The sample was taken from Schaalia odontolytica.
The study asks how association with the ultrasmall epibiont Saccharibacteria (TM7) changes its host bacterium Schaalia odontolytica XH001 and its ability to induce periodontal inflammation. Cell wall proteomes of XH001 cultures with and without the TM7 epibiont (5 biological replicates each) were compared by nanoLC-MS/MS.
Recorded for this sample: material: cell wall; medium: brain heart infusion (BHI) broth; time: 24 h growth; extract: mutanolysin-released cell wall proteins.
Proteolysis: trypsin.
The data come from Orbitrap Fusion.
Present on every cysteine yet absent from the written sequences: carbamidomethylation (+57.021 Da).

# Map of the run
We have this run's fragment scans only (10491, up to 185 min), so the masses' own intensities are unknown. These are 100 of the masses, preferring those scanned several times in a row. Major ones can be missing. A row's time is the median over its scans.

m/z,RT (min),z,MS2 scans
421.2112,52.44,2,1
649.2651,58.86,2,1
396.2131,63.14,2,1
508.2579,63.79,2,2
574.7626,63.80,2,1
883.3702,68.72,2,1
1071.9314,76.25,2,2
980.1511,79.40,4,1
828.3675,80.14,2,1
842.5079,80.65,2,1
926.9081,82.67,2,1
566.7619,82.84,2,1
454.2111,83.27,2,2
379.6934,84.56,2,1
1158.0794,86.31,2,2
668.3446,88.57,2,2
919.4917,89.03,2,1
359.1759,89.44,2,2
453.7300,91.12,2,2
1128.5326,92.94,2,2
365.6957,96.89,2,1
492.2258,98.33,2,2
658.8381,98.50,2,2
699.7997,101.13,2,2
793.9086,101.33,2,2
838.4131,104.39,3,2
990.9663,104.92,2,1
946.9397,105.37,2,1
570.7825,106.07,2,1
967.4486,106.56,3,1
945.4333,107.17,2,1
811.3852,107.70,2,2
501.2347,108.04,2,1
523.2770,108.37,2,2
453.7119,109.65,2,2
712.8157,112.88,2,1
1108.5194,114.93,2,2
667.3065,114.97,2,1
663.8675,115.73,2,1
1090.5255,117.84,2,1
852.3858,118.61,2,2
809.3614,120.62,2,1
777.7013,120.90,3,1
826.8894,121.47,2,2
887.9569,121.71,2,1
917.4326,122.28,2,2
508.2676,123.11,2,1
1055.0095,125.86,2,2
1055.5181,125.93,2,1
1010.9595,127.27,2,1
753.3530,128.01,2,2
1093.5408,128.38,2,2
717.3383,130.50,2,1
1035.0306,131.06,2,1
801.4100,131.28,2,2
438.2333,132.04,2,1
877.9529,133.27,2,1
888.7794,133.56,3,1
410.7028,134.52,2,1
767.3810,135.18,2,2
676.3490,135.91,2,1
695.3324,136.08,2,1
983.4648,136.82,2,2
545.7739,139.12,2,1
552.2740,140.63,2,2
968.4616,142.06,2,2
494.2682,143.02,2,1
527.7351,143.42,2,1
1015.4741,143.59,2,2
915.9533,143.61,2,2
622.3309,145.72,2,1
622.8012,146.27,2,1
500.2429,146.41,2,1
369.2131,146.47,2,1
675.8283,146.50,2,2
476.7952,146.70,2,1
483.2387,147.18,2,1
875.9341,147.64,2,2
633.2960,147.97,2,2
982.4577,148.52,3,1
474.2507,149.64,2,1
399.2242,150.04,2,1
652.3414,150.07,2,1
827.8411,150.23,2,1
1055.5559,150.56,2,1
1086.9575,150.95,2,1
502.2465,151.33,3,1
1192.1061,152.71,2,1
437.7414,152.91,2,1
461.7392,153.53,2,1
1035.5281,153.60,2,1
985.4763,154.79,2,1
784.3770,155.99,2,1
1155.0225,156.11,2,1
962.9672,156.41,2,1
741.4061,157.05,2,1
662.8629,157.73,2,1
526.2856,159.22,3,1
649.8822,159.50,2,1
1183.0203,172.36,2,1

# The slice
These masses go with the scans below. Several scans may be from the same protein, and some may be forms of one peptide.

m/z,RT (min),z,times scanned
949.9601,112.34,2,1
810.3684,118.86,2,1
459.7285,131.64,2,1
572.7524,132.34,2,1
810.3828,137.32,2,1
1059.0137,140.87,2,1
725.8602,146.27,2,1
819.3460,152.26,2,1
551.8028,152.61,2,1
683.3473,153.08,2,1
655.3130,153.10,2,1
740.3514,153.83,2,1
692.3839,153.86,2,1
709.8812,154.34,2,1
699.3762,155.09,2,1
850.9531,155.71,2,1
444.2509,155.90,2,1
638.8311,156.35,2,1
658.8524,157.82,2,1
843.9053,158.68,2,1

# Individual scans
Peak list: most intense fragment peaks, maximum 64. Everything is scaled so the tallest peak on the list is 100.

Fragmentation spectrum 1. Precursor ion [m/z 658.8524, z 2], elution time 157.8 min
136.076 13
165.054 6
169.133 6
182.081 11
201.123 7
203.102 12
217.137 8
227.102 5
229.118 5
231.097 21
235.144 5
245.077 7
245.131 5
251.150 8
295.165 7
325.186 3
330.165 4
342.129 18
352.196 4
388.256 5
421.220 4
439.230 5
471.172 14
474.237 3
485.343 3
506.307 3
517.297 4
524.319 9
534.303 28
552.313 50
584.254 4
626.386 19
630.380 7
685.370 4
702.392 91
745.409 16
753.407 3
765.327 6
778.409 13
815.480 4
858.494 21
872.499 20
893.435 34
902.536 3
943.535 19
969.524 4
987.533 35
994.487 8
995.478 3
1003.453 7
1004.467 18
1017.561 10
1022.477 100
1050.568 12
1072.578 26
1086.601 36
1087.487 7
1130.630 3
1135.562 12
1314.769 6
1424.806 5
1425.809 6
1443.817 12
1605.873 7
What each peak is: 136.076 imm(Y) | 217.137 a(2) | 245.131 b(2) | 534.303 y(4) | 685.370 y(6)-NH3 | 702.392 y(6) | 815.480 y(7) | 872.499 y(8) | 943.535 y(9) | 1072.578 y(10)
Candidate: LMEAGIPAYPVR (90%)
From: Lysine--tRNA ligase (lysS, A0A2I1I1U7)

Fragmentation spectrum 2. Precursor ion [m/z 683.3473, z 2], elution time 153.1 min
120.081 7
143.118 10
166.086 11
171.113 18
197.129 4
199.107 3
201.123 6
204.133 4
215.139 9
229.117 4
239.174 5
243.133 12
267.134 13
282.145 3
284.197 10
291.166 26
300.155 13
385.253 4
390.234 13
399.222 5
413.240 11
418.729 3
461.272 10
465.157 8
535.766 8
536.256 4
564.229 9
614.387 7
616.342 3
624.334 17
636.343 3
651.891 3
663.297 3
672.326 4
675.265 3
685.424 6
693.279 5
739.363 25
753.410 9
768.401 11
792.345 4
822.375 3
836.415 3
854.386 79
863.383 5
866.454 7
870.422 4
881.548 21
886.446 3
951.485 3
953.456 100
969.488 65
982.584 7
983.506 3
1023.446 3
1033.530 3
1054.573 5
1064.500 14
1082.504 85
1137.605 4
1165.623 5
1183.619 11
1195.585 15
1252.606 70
What each peak is: 143.118 a(2) | 171.113 b(2) | 201.123 EV-CO internal | 204.133 y(2) | 215.139 LE-CO internal | 229.117 EV internal | 243.133 LE internal | 282.145 GLE-H2O internal | 284.197 b(3) | 291.166 y(3) | 300.155 GLE internal | 390.234 y(4) | 399.222 GLEV internal | 413.240 b(4) | 461.272 y(5) | 624.334 y(6) | 739.363 y(7) | 854.386 y(8) | 953.456 y(9) | 1082.504 y(10) | 1195.585 y(11) | 1252.606 y(12)
Candidate: IGLEVDDYAVSGK (99%)
From: Lysine--tRNA ligase (lysS, A0A2I1I1U7)

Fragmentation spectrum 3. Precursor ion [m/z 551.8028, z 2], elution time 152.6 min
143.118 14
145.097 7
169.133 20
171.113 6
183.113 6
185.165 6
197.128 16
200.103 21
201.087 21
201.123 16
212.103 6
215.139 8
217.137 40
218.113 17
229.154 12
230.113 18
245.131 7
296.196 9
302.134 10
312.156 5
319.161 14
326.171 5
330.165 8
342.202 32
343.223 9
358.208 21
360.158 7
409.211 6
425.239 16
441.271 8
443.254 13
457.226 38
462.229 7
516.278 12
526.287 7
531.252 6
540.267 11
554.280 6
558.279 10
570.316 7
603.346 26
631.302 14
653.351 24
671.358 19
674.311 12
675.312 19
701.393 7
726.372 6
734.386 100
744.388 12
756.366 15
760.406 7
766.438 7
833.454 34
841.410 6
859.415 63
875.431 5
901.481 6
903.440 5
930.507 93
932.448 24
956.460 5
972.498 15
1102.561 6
What each peak is: 145.097 a(2) | 312.156 SEI-H2O internal | 330.165 SEI internal | 342.202 EIV internal | 603.346 y(5) | 734.386 y(6) | 833.454 y(7) | 930.507 y(8)
Candidate: TAPVMSEIVR (75%); alternatively something else (25%)
From: Phosphoribosylformylglycinamidine synthase subunit PurQ (purQ, A0A2X0UIH5), if the peptide is right

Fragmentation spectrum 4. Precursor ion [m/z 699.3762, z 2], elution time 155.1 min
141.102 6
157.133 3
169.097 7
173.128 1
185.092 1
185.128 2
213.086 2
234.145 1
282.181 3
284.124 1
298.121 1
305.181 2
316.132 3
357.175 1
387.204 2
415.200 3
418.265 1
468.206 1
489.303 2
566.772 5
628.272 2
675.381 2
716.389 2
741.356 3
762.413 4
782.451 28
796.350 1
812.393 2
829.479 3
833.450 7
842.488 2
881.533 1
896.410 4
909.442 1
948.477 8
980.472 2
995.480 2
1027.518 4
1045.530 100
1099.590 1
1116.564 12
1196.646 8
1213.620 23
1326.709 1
What each peak is: 141.102 PA-CO internal | 157.133 a(2) | 169.097 PA internal | 185.092 PD-CO internal | 185.128 b(2) | 213.086 PD internal | 234.145 y(2) | 282.181 b(3) | 284.124 APD internal | 305.181 y(3) | 418.265 y(4) | 489.303 y(5) | 628.272 PDASWA internal | 675.381 y(6) | 762.413 y(7) | 833.450 y(8) | 909.442 b(9) | 948.477 y(9) | 1027.518 y(10)-H2O | 1045.530 y(10) | 1116.564 y(11) | 1213.620 y(12) | 1326.709 y(13)
Candidate: ALPAPDASWAIASK (99%)
From: Lysine--tRNA ligase (lysS, A0A2I1I1U7)

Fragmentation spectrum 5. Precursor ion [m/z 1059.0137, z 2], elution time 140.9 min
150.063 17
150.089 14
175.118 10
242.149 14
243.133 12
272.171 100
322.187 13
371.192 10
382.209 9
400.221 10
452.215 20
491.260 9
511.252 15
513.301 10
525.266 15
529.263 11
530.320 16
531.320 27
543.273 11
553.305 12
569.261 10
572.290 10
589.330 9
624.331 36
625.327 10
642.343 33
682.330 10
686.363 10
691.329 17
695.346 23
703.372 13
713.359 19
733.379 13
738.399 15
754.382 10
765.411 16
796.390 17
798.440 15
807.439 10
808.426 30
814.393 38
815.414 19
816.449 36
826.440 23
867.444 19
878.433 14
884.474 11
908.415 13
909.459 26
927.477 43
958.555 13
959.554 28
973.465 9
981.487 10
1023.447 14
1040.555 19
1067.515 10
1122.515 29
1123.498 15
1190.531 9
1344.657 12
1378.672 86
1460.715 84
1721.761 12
What each peak is: 175.118 y(1) | 242.149 b(3) | 272.171 y(2) | 371.192 AVAE internal | 525.266 b(6)-H2O | 543.273 b(6) | 682.330 y(12) 2+ | 754.382 b(8) | 908.415 y(8) | 1023.447 y(9) | 1122.515 y(10) | 1460.715 y(13)
Candidate: AAVAETNPQIVDTSEGFDPR (90%)
From: AMP-binding protein (FOC40_09955, A0A857AB70)

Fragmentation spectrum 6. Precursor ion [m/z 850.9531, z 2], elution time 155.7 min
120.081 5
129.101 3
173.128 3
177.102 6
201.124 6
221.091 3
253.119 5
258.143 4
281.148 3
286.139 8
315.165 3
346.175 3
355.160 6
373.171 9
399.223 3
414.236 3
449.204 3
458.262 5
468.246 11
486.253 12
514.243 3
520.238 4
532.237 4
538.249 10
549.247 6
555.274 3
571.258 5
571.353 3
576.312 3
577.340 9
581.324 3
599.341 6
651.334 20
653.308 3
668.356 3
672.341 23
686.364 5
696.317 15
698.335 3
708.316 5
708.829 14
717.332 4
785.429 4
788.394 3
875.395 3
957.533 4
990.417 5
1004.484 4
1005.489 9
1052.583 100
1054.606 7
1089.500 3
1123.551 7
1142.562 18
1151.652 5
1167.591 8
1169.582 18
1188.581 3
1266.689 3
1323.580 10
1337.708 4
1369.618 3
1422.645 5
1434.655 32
What each peak is: 286.139 VAD internal | 346.175 b(3)-H2O | 532.237 b(5)-H2O | 672.341 y(7) | 785.429 y(8) | 1052.583 y(11) | 1151.652 y(12) | 1266.689 y(13) | 1337.708 y(14)
Candidate: YTVADVPGLIPGASQGR (90%)
From: GTPase Obg (obgE, A0A857A8M3)

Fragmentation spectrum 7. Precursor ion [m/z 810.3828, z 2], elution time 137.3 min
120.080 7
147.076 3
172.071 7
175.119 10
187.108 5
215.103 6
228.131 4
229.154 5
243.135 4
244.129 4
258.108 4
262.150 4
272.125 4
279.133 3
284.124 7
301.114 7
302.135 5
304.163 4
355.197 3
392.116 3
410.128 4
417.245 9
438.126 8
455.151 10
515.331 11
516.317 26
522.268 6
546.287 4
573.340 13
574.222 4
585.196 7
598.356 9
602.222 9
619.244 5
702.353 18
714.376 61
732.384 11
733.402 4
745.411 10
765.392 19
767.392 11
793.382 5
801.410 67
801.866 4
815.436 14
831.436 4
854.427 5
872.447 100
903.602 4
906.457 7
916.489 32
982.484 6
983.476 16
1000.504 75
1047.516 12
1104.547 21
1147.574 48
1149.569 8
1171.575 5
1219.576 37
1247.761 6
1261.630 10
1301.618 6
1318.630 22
What each peak is: 120.080 imm(F) | 172.071 b(2) | 175.119 y(1) | 243.135 EL internal | 301.114 b(3) | 304.163 y(2) | 417.245 y(3) | 455.151 b(5)-NH3 | 546.287 y(4) | 602.222 b(6)-NH3 | 619.244 b(6) | 714.376 y(6) | 801.410 y(7) | 854.427 y(8)-H2O | 872.447 y(8) | 983.476 y(9)-NH3 | 1000.504 y(9) | 1147.574 y(10) | 1301.618 y(12)-NH3 | 1318.630 y(12)
Candidate: NGEGNFQASPAELER picked at isotope +1 (99%)
From: Phosphoribosylformylglycinamidine synthase subunit PurQ (purQ, A0A2X0UIH5)

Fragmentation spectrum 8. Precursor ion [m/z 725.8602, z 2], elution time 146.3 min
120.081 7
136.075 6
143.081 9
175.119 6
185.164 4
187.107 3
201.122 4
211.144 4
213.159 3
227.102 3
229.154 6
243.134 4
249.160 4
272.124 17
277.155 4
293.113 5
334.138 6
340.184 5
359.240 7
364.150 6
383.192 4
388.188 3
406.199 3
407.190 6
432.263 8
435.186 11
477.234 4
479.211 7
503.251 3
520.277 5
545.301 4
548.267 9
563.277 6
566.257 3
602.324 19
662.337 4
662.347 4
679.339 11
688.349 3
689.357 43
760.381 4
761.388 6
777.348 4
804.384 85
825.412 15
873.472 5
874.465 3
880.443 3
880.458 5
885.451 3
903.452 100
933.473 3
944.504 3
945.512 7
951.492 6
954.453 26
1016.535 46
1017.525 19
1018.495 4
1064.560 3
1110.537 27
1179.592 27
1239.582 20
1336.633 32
What each peak is: 136.075 imm(Y) | 143.081 b(2) | 175.119 y(1) | 185.164 LV-CO internal | 213.159 LV internal | 249.160 YL-CO internal | 272.124 b(3) | 277.155 YL internal | 293.113 EY internal | 359.240 y(3) | 364.150 AEY internal | 388.188 EYL-H2O internal | 406.199 EYL internal | 407.190 a(4) | 435.186 b(4) | 477.234 AEYL internal | 520.277 a(5) | 545.301 y(5) | 548.267 b(5) | 602.324 y(6) | 689.357 y(7) | 804.384 y(8) | 903.452 y(9) | 1016.535 y(10) | 1179.592 y(11)
Candidate: AAEYLVDSGADIAR (99%)
From: Fructose-2,6-bisphosphatase (APY09_04310, A0A0V8RZS0)

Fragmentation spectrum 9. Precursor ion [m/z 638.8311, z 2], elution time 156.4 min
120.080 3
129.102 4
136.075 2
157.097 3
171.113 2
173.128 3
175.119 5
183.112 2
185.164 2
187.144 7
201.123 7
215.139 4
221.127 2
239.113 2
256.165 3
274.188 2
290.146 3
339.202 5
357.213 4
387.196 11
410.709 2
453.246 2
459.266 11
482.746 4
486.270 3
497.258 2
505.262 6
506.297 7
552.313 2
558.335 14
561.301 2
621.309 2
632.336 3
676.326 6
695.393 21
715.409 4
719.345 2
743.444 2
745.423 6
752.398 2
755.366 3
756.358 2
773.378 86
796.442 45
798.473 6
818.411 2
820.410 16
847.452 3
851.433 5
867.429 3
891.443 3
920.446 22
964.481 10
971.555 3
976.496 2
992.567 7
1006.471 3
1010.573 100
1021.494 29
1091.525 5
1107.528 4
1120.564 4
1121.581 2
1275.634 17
What each peak is: 120.080 imm(F) | 129.102 a(2) | 157.097 b(2) | 175.119 y(1) | 256.165 b(3) | 290.146 y(2) | 339.202 b(4)-H2O | 357.213 b(4) | 387.196 y(7) 2+ | 486.270 b(5)-H2O | 676.326 y(6) | 755.366 y(7)-H2O | 756.358 y(7)-NH3 | 773.378 y(7) | 920.446 y(8) | 1021.494 y(9) | 1120.564 y(10)
Candidate: GVVTFPGTLDDR (99%)
From: Phosphoribosylformylglycinamidine synthase subunit PurQ (purQ, A0A2X0UIH5)

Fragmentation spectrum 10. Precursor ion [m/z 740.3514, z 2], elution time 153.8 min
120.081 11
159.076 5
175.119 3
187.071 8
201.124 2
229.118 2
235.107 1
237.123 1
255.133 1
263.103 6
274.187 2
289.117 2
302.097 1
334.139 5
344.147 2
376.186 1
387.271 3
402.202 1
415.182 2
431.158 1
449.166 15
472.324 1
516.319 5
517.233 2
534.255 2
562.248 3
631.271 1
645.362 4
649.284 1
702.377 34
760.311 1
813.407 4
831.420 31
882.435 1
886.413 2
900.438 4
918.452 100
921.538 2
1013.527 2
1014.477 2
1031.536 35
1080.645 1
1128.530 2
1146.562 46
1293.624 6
What each peak is: 120.081 imm(F) | 159.076 a(2) | 175.119 y(1) | 187.071 b(2) | 201.124 LS internal | 229.118 DL internal | 235.107 FD-CO internal | 263.103 FD internal | 274.187 y(2) | 334.139 b(3) | 376.186 FDL internal | 387.271 y(3) | 431.158 b(4)-H2O | 449.166 b(4) | 516.319 y(4) | 534.255 a(5) | 562.248 b(5) | 631.271 b(6)-H2O | 645.362 y(5) | 649.284 b(6) | 702.377 y(6) | 760.311 b(7)-H2O | 813.407 y(7)-H2O | 831.420 y(7) | 900.438 y(8)-H2O | 918.452 y(8) | 1013.527 y(9)-H2O | 1031.536 y(9) | 1146.562 y(10) | 1293.624 y(11)
Candidate: DAFDLSEGEEIVR (99%)
From: Lysine--tRNA ligase (lysS, A0A2I1I1U7)

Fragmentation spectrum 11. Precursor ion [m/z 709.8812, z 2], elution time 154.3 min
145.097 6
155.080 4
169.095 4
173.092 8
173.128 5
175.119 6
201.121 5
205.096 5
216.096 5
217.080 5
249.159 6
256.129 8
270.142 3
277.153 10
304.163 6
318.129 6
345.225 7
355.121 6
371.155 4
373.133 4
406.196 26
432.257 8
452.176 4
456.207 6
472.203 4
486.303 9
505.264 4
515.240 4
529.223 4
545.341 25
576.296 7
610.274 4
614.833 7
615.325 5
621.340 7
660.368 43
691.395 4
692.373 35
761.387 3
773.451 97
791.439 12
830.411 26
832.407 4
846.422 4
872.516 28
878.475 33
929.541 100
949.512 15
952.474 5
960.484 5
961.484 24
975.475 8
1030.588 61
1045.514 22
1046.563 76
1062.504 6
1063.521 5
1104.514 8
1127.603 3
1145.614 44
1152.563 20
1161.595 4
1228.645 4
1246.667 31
What each peak is: 145.097 a(2) | 155.080 b(2)-H2O | 173.092 b(2) | 173.128 LS-CO internal | 175.119 y(1) | 201.121 LS internal | 217.080 TD internal | 256.129 b(3)-H2O | 318.129 TTD internal | 345.225 y(3) | 371.155 b(4)-H2O | 432.257 y(4) | 472.203 b(5)-H2O | 529.223 b(6)-H2O | 545.341 y(5) | 614.833 y(12)-H2O 2+ | 615.325 y(12)-NH3 2+ | 660.368 y(6) | 773.451 y(7) | 872.516 y(8) | 929.541 y(9) | 1030.588 y(10) | 1127.603 y(11)-H2O | 1145.614 y(11) | 1228.645 y(12)-H2O | 1246.667 y(12)
Candidate: ATTDTGVIDLSGIR (99%)
From: Uncharacterized protein (NCTC9935_00420, A0A2X0VM69)

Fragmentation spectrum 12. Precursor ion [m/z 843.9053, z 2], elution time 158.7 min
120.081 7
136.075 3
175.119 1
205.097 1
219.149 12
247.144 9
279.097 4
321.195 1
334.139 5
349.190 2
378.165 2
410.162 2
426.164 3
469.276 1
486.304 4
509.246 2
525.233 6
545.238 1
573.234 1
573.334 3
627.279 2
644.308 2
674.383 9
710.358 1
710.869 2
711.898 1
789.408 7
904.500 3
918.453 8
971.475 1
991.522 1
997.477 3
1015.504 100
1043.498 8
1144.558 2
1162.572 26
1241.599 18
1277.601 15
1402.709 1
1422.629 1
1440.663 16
What each peak is: 120.081 imm(F) | 136.075 imm(Y) | 175.119 y(1) | 219.149 a(2) | 247.144 b(2) | 279.097 YD internal | 378.165 VYD internal | 426.164 YDF internal | 469.276 y(4)-NH3 | 486.304 y(4) | 525.233 b(4) | 573.334 y(5) | 674.383 y(6) | 789.408 y(7) | 918.453 y(8) | 1015.504 y(9) | 1144.558 y(10)-H2O | 1162.572 y(10) | 1277.601 y(11) | 1440.663 y(12)
Candidate: FVYDFPEDTSPLTR (99%)
From: Lysine--tRNA ligase (lysS, A0A2I1I1U7)

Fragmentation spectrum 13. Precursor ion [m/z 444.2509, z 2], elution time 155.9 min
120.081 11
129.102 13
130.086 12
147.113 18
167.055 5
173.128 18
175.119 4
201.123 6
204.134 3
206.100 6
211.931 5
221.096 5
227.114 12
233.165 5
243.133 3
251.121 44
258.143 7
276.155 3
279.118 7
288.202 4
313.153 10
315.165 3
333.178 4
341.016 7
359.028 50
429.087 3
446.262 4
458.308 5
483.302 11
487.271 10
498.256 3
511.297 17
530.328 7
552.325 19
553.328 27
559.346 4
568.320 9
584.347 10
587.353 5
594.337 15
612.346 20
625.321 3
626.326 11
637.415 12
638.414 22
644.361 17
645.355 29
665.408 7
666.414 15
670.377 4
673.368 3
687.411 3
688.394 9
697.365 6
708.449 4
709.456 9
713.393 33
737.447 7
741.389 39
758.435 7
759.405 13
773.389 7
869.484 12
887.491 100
What each peak is: 129.102 y(1)-H2O | 130.086 y(1)-NH3 | 147.113 y(1) | 227.114 b(2)-NH3 | 258.143 y(2)-H2O | 276.155 y(2) | 483.302 a(5) | 511.297 b(5) | 584.347 a(6) | 594.337 b(6)-H2O | 612.346 b(6) | 644.361 y(6) | 713.393 a(7) | 741.389 b(7) | 887.491 precursor
Candidate: SRPGLTEK (70%); alternatively something else (30%)
From: Lysine--tRNA ligase (lysS, A0A2I1I1U7), if the peptide is right

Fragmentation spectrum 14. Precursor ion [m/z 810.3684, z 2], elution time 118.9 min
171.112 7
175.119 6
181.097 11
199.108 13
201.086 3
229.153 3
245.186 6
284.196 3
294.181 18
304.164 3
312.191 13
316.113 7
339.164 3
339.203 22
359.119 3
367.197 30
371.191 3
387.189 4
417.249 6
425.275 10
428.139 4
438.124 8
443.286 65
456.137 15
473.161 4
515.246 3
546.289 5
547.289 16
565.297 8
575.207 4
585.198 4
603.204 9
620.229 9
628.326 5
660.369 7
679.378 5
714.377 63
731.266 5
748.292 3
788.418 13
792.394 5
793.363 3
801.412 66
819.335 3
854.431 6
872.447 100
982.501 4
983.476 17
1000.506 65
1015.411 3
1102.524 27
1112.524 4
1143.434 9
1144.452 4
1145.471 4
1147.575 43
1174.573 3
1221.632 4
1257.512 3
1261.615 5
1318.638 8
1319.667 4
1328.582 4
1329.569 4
What each peak is: 175.119 y(1) | 201.086 AE internal | 304.164 y(2) | 359.119 b(4) | 417.249 y(3) | 456.137 b(5)-NH3 | 473.161 b(5) | 546.289 y(4) | 603.204 b(6)-NH3 | 620.229 b(6) | 714.377 y(6) | 731.266 b(7)-NH3 | 748.292 b(7) | 801.412 y(7) | 819.335 b(8) | 854.431 y(8)-H2O | 872.447 y(8) | 982.501 y(9)-H2O | 983.476 y(9)-NH3 | 1000.506 y(9) | 1147.575 y(10) | 1261.615 y(11) | 1318.638 y(12)
Candidate: N(deam)GEGNFQASPAELER (95%)
From: Phosphoribosylformylglycinamidine synthase subunit PurQ (purQ, A0A2X0UIH5)

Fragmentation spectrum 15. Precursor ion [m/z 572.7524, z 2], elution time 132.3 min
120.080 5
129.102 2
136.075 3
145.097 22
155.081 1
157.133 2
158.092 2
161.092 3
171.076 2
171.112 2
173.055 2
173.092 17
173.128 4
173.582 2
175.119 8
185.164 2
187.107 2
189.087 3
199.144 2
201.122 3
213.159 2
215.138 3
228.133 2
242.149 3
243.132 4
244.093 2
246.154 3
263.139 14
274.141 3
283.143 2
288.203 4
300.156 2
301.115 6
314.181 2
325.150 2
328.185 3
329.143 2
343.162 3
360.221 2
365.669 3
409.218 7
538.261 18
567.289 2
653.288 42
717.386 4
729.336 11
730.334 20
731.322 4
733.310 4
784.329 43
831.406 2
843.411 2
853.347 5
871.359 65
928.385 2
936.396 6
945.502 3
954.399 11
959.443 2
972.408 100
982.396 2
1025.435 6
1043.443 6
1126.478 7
What each peak is: 136.075 imm(Y) | 145.097 a(2) | 155.081 b(2)-H2O | 158.092 y(1)-NH3 | 161.092 TS-CO internal | 171.076 TS-H2O internal | 173.092 b(2) | 175.119 y(1) | 189.087 TS internal | 246.154 y(2) | 274.141 b(3) | 343.162 b(4)-H2O | 409.218 y(3) | 538.261 y(4) | 653.288 y(5) | 784.329 y(6) | 853.347 y(7)-H2O | 871.359 y(7) | 954.399 y(8)-H2O | 972.408 y(8) | 1025.435 y(9)-H2O | 1043.443 y(9)
Candidate: TATSMDEYAR (99%)
From: tRNA N6-adenosine threonylcarbamoyltransferase (tsaD, A0A2I1I1H3)

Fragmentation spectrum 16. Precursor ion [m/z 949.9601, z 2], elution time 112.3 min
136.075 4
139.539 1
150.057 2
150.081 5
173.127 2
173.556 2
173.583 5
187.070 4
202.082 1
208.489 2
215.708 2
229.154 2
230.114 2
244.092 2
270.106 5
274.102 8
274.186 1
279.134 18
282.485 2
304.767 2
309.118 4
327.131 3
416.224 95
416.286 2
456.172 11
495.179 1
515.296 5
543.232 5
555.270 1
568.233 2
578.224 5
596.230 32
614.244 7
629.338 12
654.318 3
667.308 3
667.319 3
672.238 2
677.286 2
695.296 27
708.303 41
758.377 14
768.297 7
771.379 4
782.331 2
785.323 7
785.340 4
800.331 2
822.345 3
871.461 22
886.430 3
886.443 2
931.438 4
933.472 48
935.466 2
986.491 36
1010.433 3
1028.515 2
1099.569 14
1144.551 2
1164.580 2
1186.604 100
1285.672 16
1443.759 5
What each peak is: 187.070 GE internal | 244.092 EN internal | 270.106 b(3) | 274.102 SGE internal | 309.118 b(4)-H2O | 327.131 b(4) | 416.224 y(4) | 456.172 b(5) | 495.179 b(6)-H2O | 515.296 y(5) | 596.230 b(7)-H2O | 614.244 b(7) | 629.338 y(6) | 695.296 b(8)-H2O | 758.377 y(7) | 782.331 b(9)-H2O | 800.331 b(9) | 871.461 y(8) | 986.491 y(9) | 1010.433 b(11)-H2O | 1099.569 y(10) | 1186.604 y(11) | 1285.672 y(12) | 1443.759 y(14)
Candidate: (pyro)-QASGEGTVSLDLENVPSGR (99%)
From: Uncharacterized protein (NCTC9935_00420, A0A2X0VM69)

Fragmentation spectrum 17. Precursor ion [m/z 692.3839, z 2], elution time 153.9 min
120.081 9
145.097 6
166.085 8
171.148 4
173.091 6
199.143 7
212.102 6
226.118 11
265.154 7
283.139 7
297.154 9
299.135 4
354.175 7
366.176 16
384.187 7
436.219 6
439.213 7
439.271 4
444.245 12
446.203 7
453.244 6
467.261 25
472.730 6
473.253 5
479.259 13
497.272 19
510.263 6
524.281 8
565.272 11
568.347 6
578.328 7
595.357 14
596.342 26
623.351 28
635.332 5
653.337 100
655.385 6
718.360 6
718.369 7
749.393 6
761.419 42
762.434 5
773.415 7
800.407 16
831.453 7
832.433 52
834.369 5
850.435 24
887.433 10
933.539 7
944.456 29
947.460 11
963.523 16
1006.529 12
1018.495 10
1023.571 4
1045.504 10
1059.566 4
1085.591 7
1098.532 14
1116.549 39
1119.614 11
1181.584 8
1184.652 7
What each peak is: 120.081 imm(F) | 166.085 y(1) | 265.154 y(2) | 436.219 b(5)-NH3 | 453.244 b(5) | 510.263 b(6) | 595.357 a(7) | 623.351 b(7) | 761.419 y(8) | 1006.529 b(12) | 1119.614 b(13)
Candidate: GVPQAGIPGGATLVF (85%); alternatively something else (15%)
From: Peptidyl-prolyl cis-trans isomerase (APY09_00405, A0A0V8RXU0)

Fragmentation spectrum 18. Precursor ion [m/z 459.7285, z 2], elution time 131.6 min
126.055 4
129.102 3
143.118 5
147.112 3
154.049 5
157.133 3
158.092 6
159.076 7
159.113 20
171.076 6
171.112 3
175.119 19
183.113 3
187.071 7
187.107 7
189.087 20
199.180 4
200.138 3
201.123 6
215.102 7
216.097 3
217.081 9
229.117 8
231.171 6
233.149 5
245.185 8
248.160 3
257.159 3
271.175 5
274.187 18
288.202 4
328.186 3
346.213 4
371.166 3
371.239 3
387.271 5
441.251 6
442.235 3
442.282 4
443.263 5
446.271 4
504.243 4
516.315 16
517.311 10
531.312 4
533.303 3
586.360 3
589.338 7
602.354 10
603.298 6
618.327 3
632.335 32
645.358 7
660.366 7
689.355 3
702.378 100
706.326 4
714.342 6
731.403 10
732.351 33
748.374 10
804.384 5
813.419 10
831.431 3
Relative to scan 10, the neutral mass is about 561.25 Da lighter. Shared peaks include that scan's y(1), y(2), y(3), y(4), y(5) and y(6).
What each peak is: 158.092 y(1)-NH3 | 175.119 y(1) | 189.087 a(2) | 217.081 b(2) | 257.159 y(2)-NH3 | 274.187 y(2) | 387.271 y(3) | 516.315 y(4) | 645.358 y(5) | 702.378 y(6)
Candidate: SEGEEIVR (99%)
From: Lysine--tRNA ligase (lysS, A0A2I1I1U7)

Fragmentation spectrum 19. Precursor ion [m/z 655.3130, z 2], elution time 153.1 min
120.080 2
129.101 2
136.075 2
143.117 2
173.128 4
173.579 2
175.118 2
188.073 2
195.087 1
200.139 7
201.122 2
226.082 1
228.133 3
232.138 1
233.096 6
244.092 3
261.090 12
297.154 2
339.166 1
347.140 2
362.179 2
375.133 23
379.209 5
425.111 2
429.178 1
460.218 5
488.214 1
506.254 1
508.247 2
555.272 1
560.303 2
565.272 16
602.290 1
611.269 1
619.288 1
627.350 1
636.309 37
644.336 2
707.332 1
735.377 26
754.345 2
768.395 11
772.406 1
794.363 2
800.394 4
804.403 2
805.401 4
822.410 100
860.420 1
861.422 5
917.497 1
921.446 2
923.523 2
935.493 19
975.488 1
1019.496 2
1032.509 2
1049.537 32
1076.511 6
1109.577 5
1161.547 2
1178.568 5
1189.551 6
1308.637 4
What each peak is: 120.080 imm(F) | 173.128 IS-CO internal | 175.118 y(1) | 200.139 NI-CO internal | 201.122 IS internal | 226.082 EN-H2O internal | 228.133 NI internal | 232.138 y(2) | 233.096 a(2) | 244.092 EN internal | 261.090 b(2) | 347.140 a(3) | 362.179 y(3)-NH3 | 375.133 b(3) | 379.209 y(3) | 460.218 a(4) | 488.214 b(4) | 508.247 y(4) | 565.272 y(5) | 619.288 y(6)-NH3 | 636.309 y(6) | 735.377 y(7) | 804.403 y(8)-H2O | 822.410 y(8) | 935.493 y(9) | 1032.509 y(10)-NH3 | 1049.537 y(10) | 1161.547 y(11)-NH3 | 1178.568 y(11)
Candidate: MENISVAGEFGR (99%)
From: Peptidyl-prolyl cis-trans isomerase (APY09_00405, A0A0V8RXU0)

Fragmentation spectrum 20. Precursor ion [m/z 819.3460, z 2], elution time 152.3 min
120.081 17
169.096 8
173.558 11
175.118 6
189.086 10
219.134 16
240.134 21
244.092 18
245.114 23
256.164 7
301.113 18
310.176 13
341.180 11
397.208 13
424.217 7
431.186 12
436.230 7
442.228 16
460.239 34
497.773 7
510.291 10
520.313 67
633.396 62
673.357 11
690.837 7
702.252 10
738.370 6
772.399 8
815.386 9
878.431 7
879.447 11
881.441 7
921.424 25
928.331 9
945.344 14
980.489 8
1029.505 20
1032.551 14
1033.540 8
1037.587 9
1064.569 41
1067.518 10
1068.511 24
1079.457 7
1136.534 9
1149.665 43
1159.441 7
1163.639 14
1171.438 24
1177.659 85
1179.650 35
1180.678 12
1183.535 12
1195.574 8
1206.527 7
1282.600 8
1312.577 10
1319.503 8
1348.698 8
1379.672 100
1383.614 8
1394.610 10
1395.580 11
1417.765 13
What each peak is: 120.081 imm(F) | 219.134 y(2) | 244.092 b(2) | 301.113 b(3) | 945.344 b(9) | 1171.438 b(11) | 1206.527 y(11) | 1394.610 y(13)
Candidate: NEGMDSSHSPEFTSL (70%); alternatively something else (30%)
From: Lysine--tRNA ligase (lysS, A0A2I1I1U7), if the peptide is right

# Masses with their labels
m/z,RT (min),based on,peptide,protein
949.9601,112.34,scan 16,(pyro)-QASGEGTVSLDLENVPSGR,Uncharacterized protein (A0A2X0VM69)
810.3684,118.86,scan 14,N(deam)GEGNFQASPAELER,purQ
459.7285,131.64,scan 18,SEGEEIVR,lysS
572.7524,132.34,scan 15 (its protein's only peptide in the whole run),TATSMDEYAR,tsaD (rests on one peptide)
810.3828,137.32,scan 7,NGEGNFQASPAELER picked at isotope +1,purQ
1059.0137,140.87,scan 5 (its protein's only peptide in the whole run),AAVAETNPQIVDTSEGFDPR,AMP-binding protein (A0A857AB70) (rests on one peptide)
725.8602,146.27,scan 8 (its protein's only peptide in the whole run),AAEYLVDSGADIAR,"Fructose-2,6-bisphosphatase (A0A0V8RZS0) (rests on one peptide)"
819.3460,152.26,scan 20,NEGMDSSHSPEFTSL (uncertain),"lysS, if the peptide is right"
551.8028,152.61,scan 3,TAPVMSEIVR (uncertain),"purQ, if the peptide is right"
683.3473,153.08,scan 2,IGLEVDDYAVSGK,lysS
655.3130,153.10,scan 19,MENISVAGEFGR,Peptidyl-prolyl cis-trans isomerase (A0A0V8RXU0)
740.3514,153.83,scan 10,DAFDLSEGEEIVR,lysS
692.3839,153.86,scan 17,GVPQAGIPGGATLVF,Peptidyl-prolyl cis-trans isomerase (A0A0V8RXU0)
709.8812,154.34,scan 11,ATTDTGVIDLSGIR,Uncharacterized protein (A0A2X0VM69)
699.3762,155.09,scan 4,ALPAPDASWAIASK,lysS
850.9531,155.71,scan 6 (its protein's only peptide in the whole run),YTVADVPGLIPGASQGR,obgE (rests on one peptide)
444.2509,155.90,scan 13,SRPGLTEK (uncertain),"lysS, if the peptide is right"
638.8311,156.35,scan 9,GVVTFPGTLDDR,purQ
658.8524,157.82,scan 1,LMEAGIPAYPVR,lysS
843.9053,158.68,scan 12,FVYDFPEDTSPLTR,lysS

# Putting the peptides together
- Scans 1, 2, 4, 10, 12 and 18: 6 peptides of Lysine--tRNA ligase (lysS, A0A2I1I1U7). These scans cover residues 30-41, 160-173, 335-347, 393-405 and 424-437 of its 539 residues. Scans 13 and 20 may belong here too.
- Scans 7, 9 and 14: 2 peptides of Phosphoribosylformylglycinamidine synthase subunit PurQ (purQ, A0A2X0UIH5). These scans cover residues 5-16 and 142-156 of its 235 residues. Scan 3 may belong here too.
- Scans 11 and 16: 2 peptides of Uncharacterized protein (NCTC9935_00420, A0A2X0VM69). These scans cover residues 164-182 and 406-419 of its 495 residues.
- Scans 17 and 19: 2 peptides of Peptidyl-prolyl cis-trans isomerase (APY09_00405, A0A0V8RXU0). These scans cover residues 1-12 and 110-124 of its 132 residues.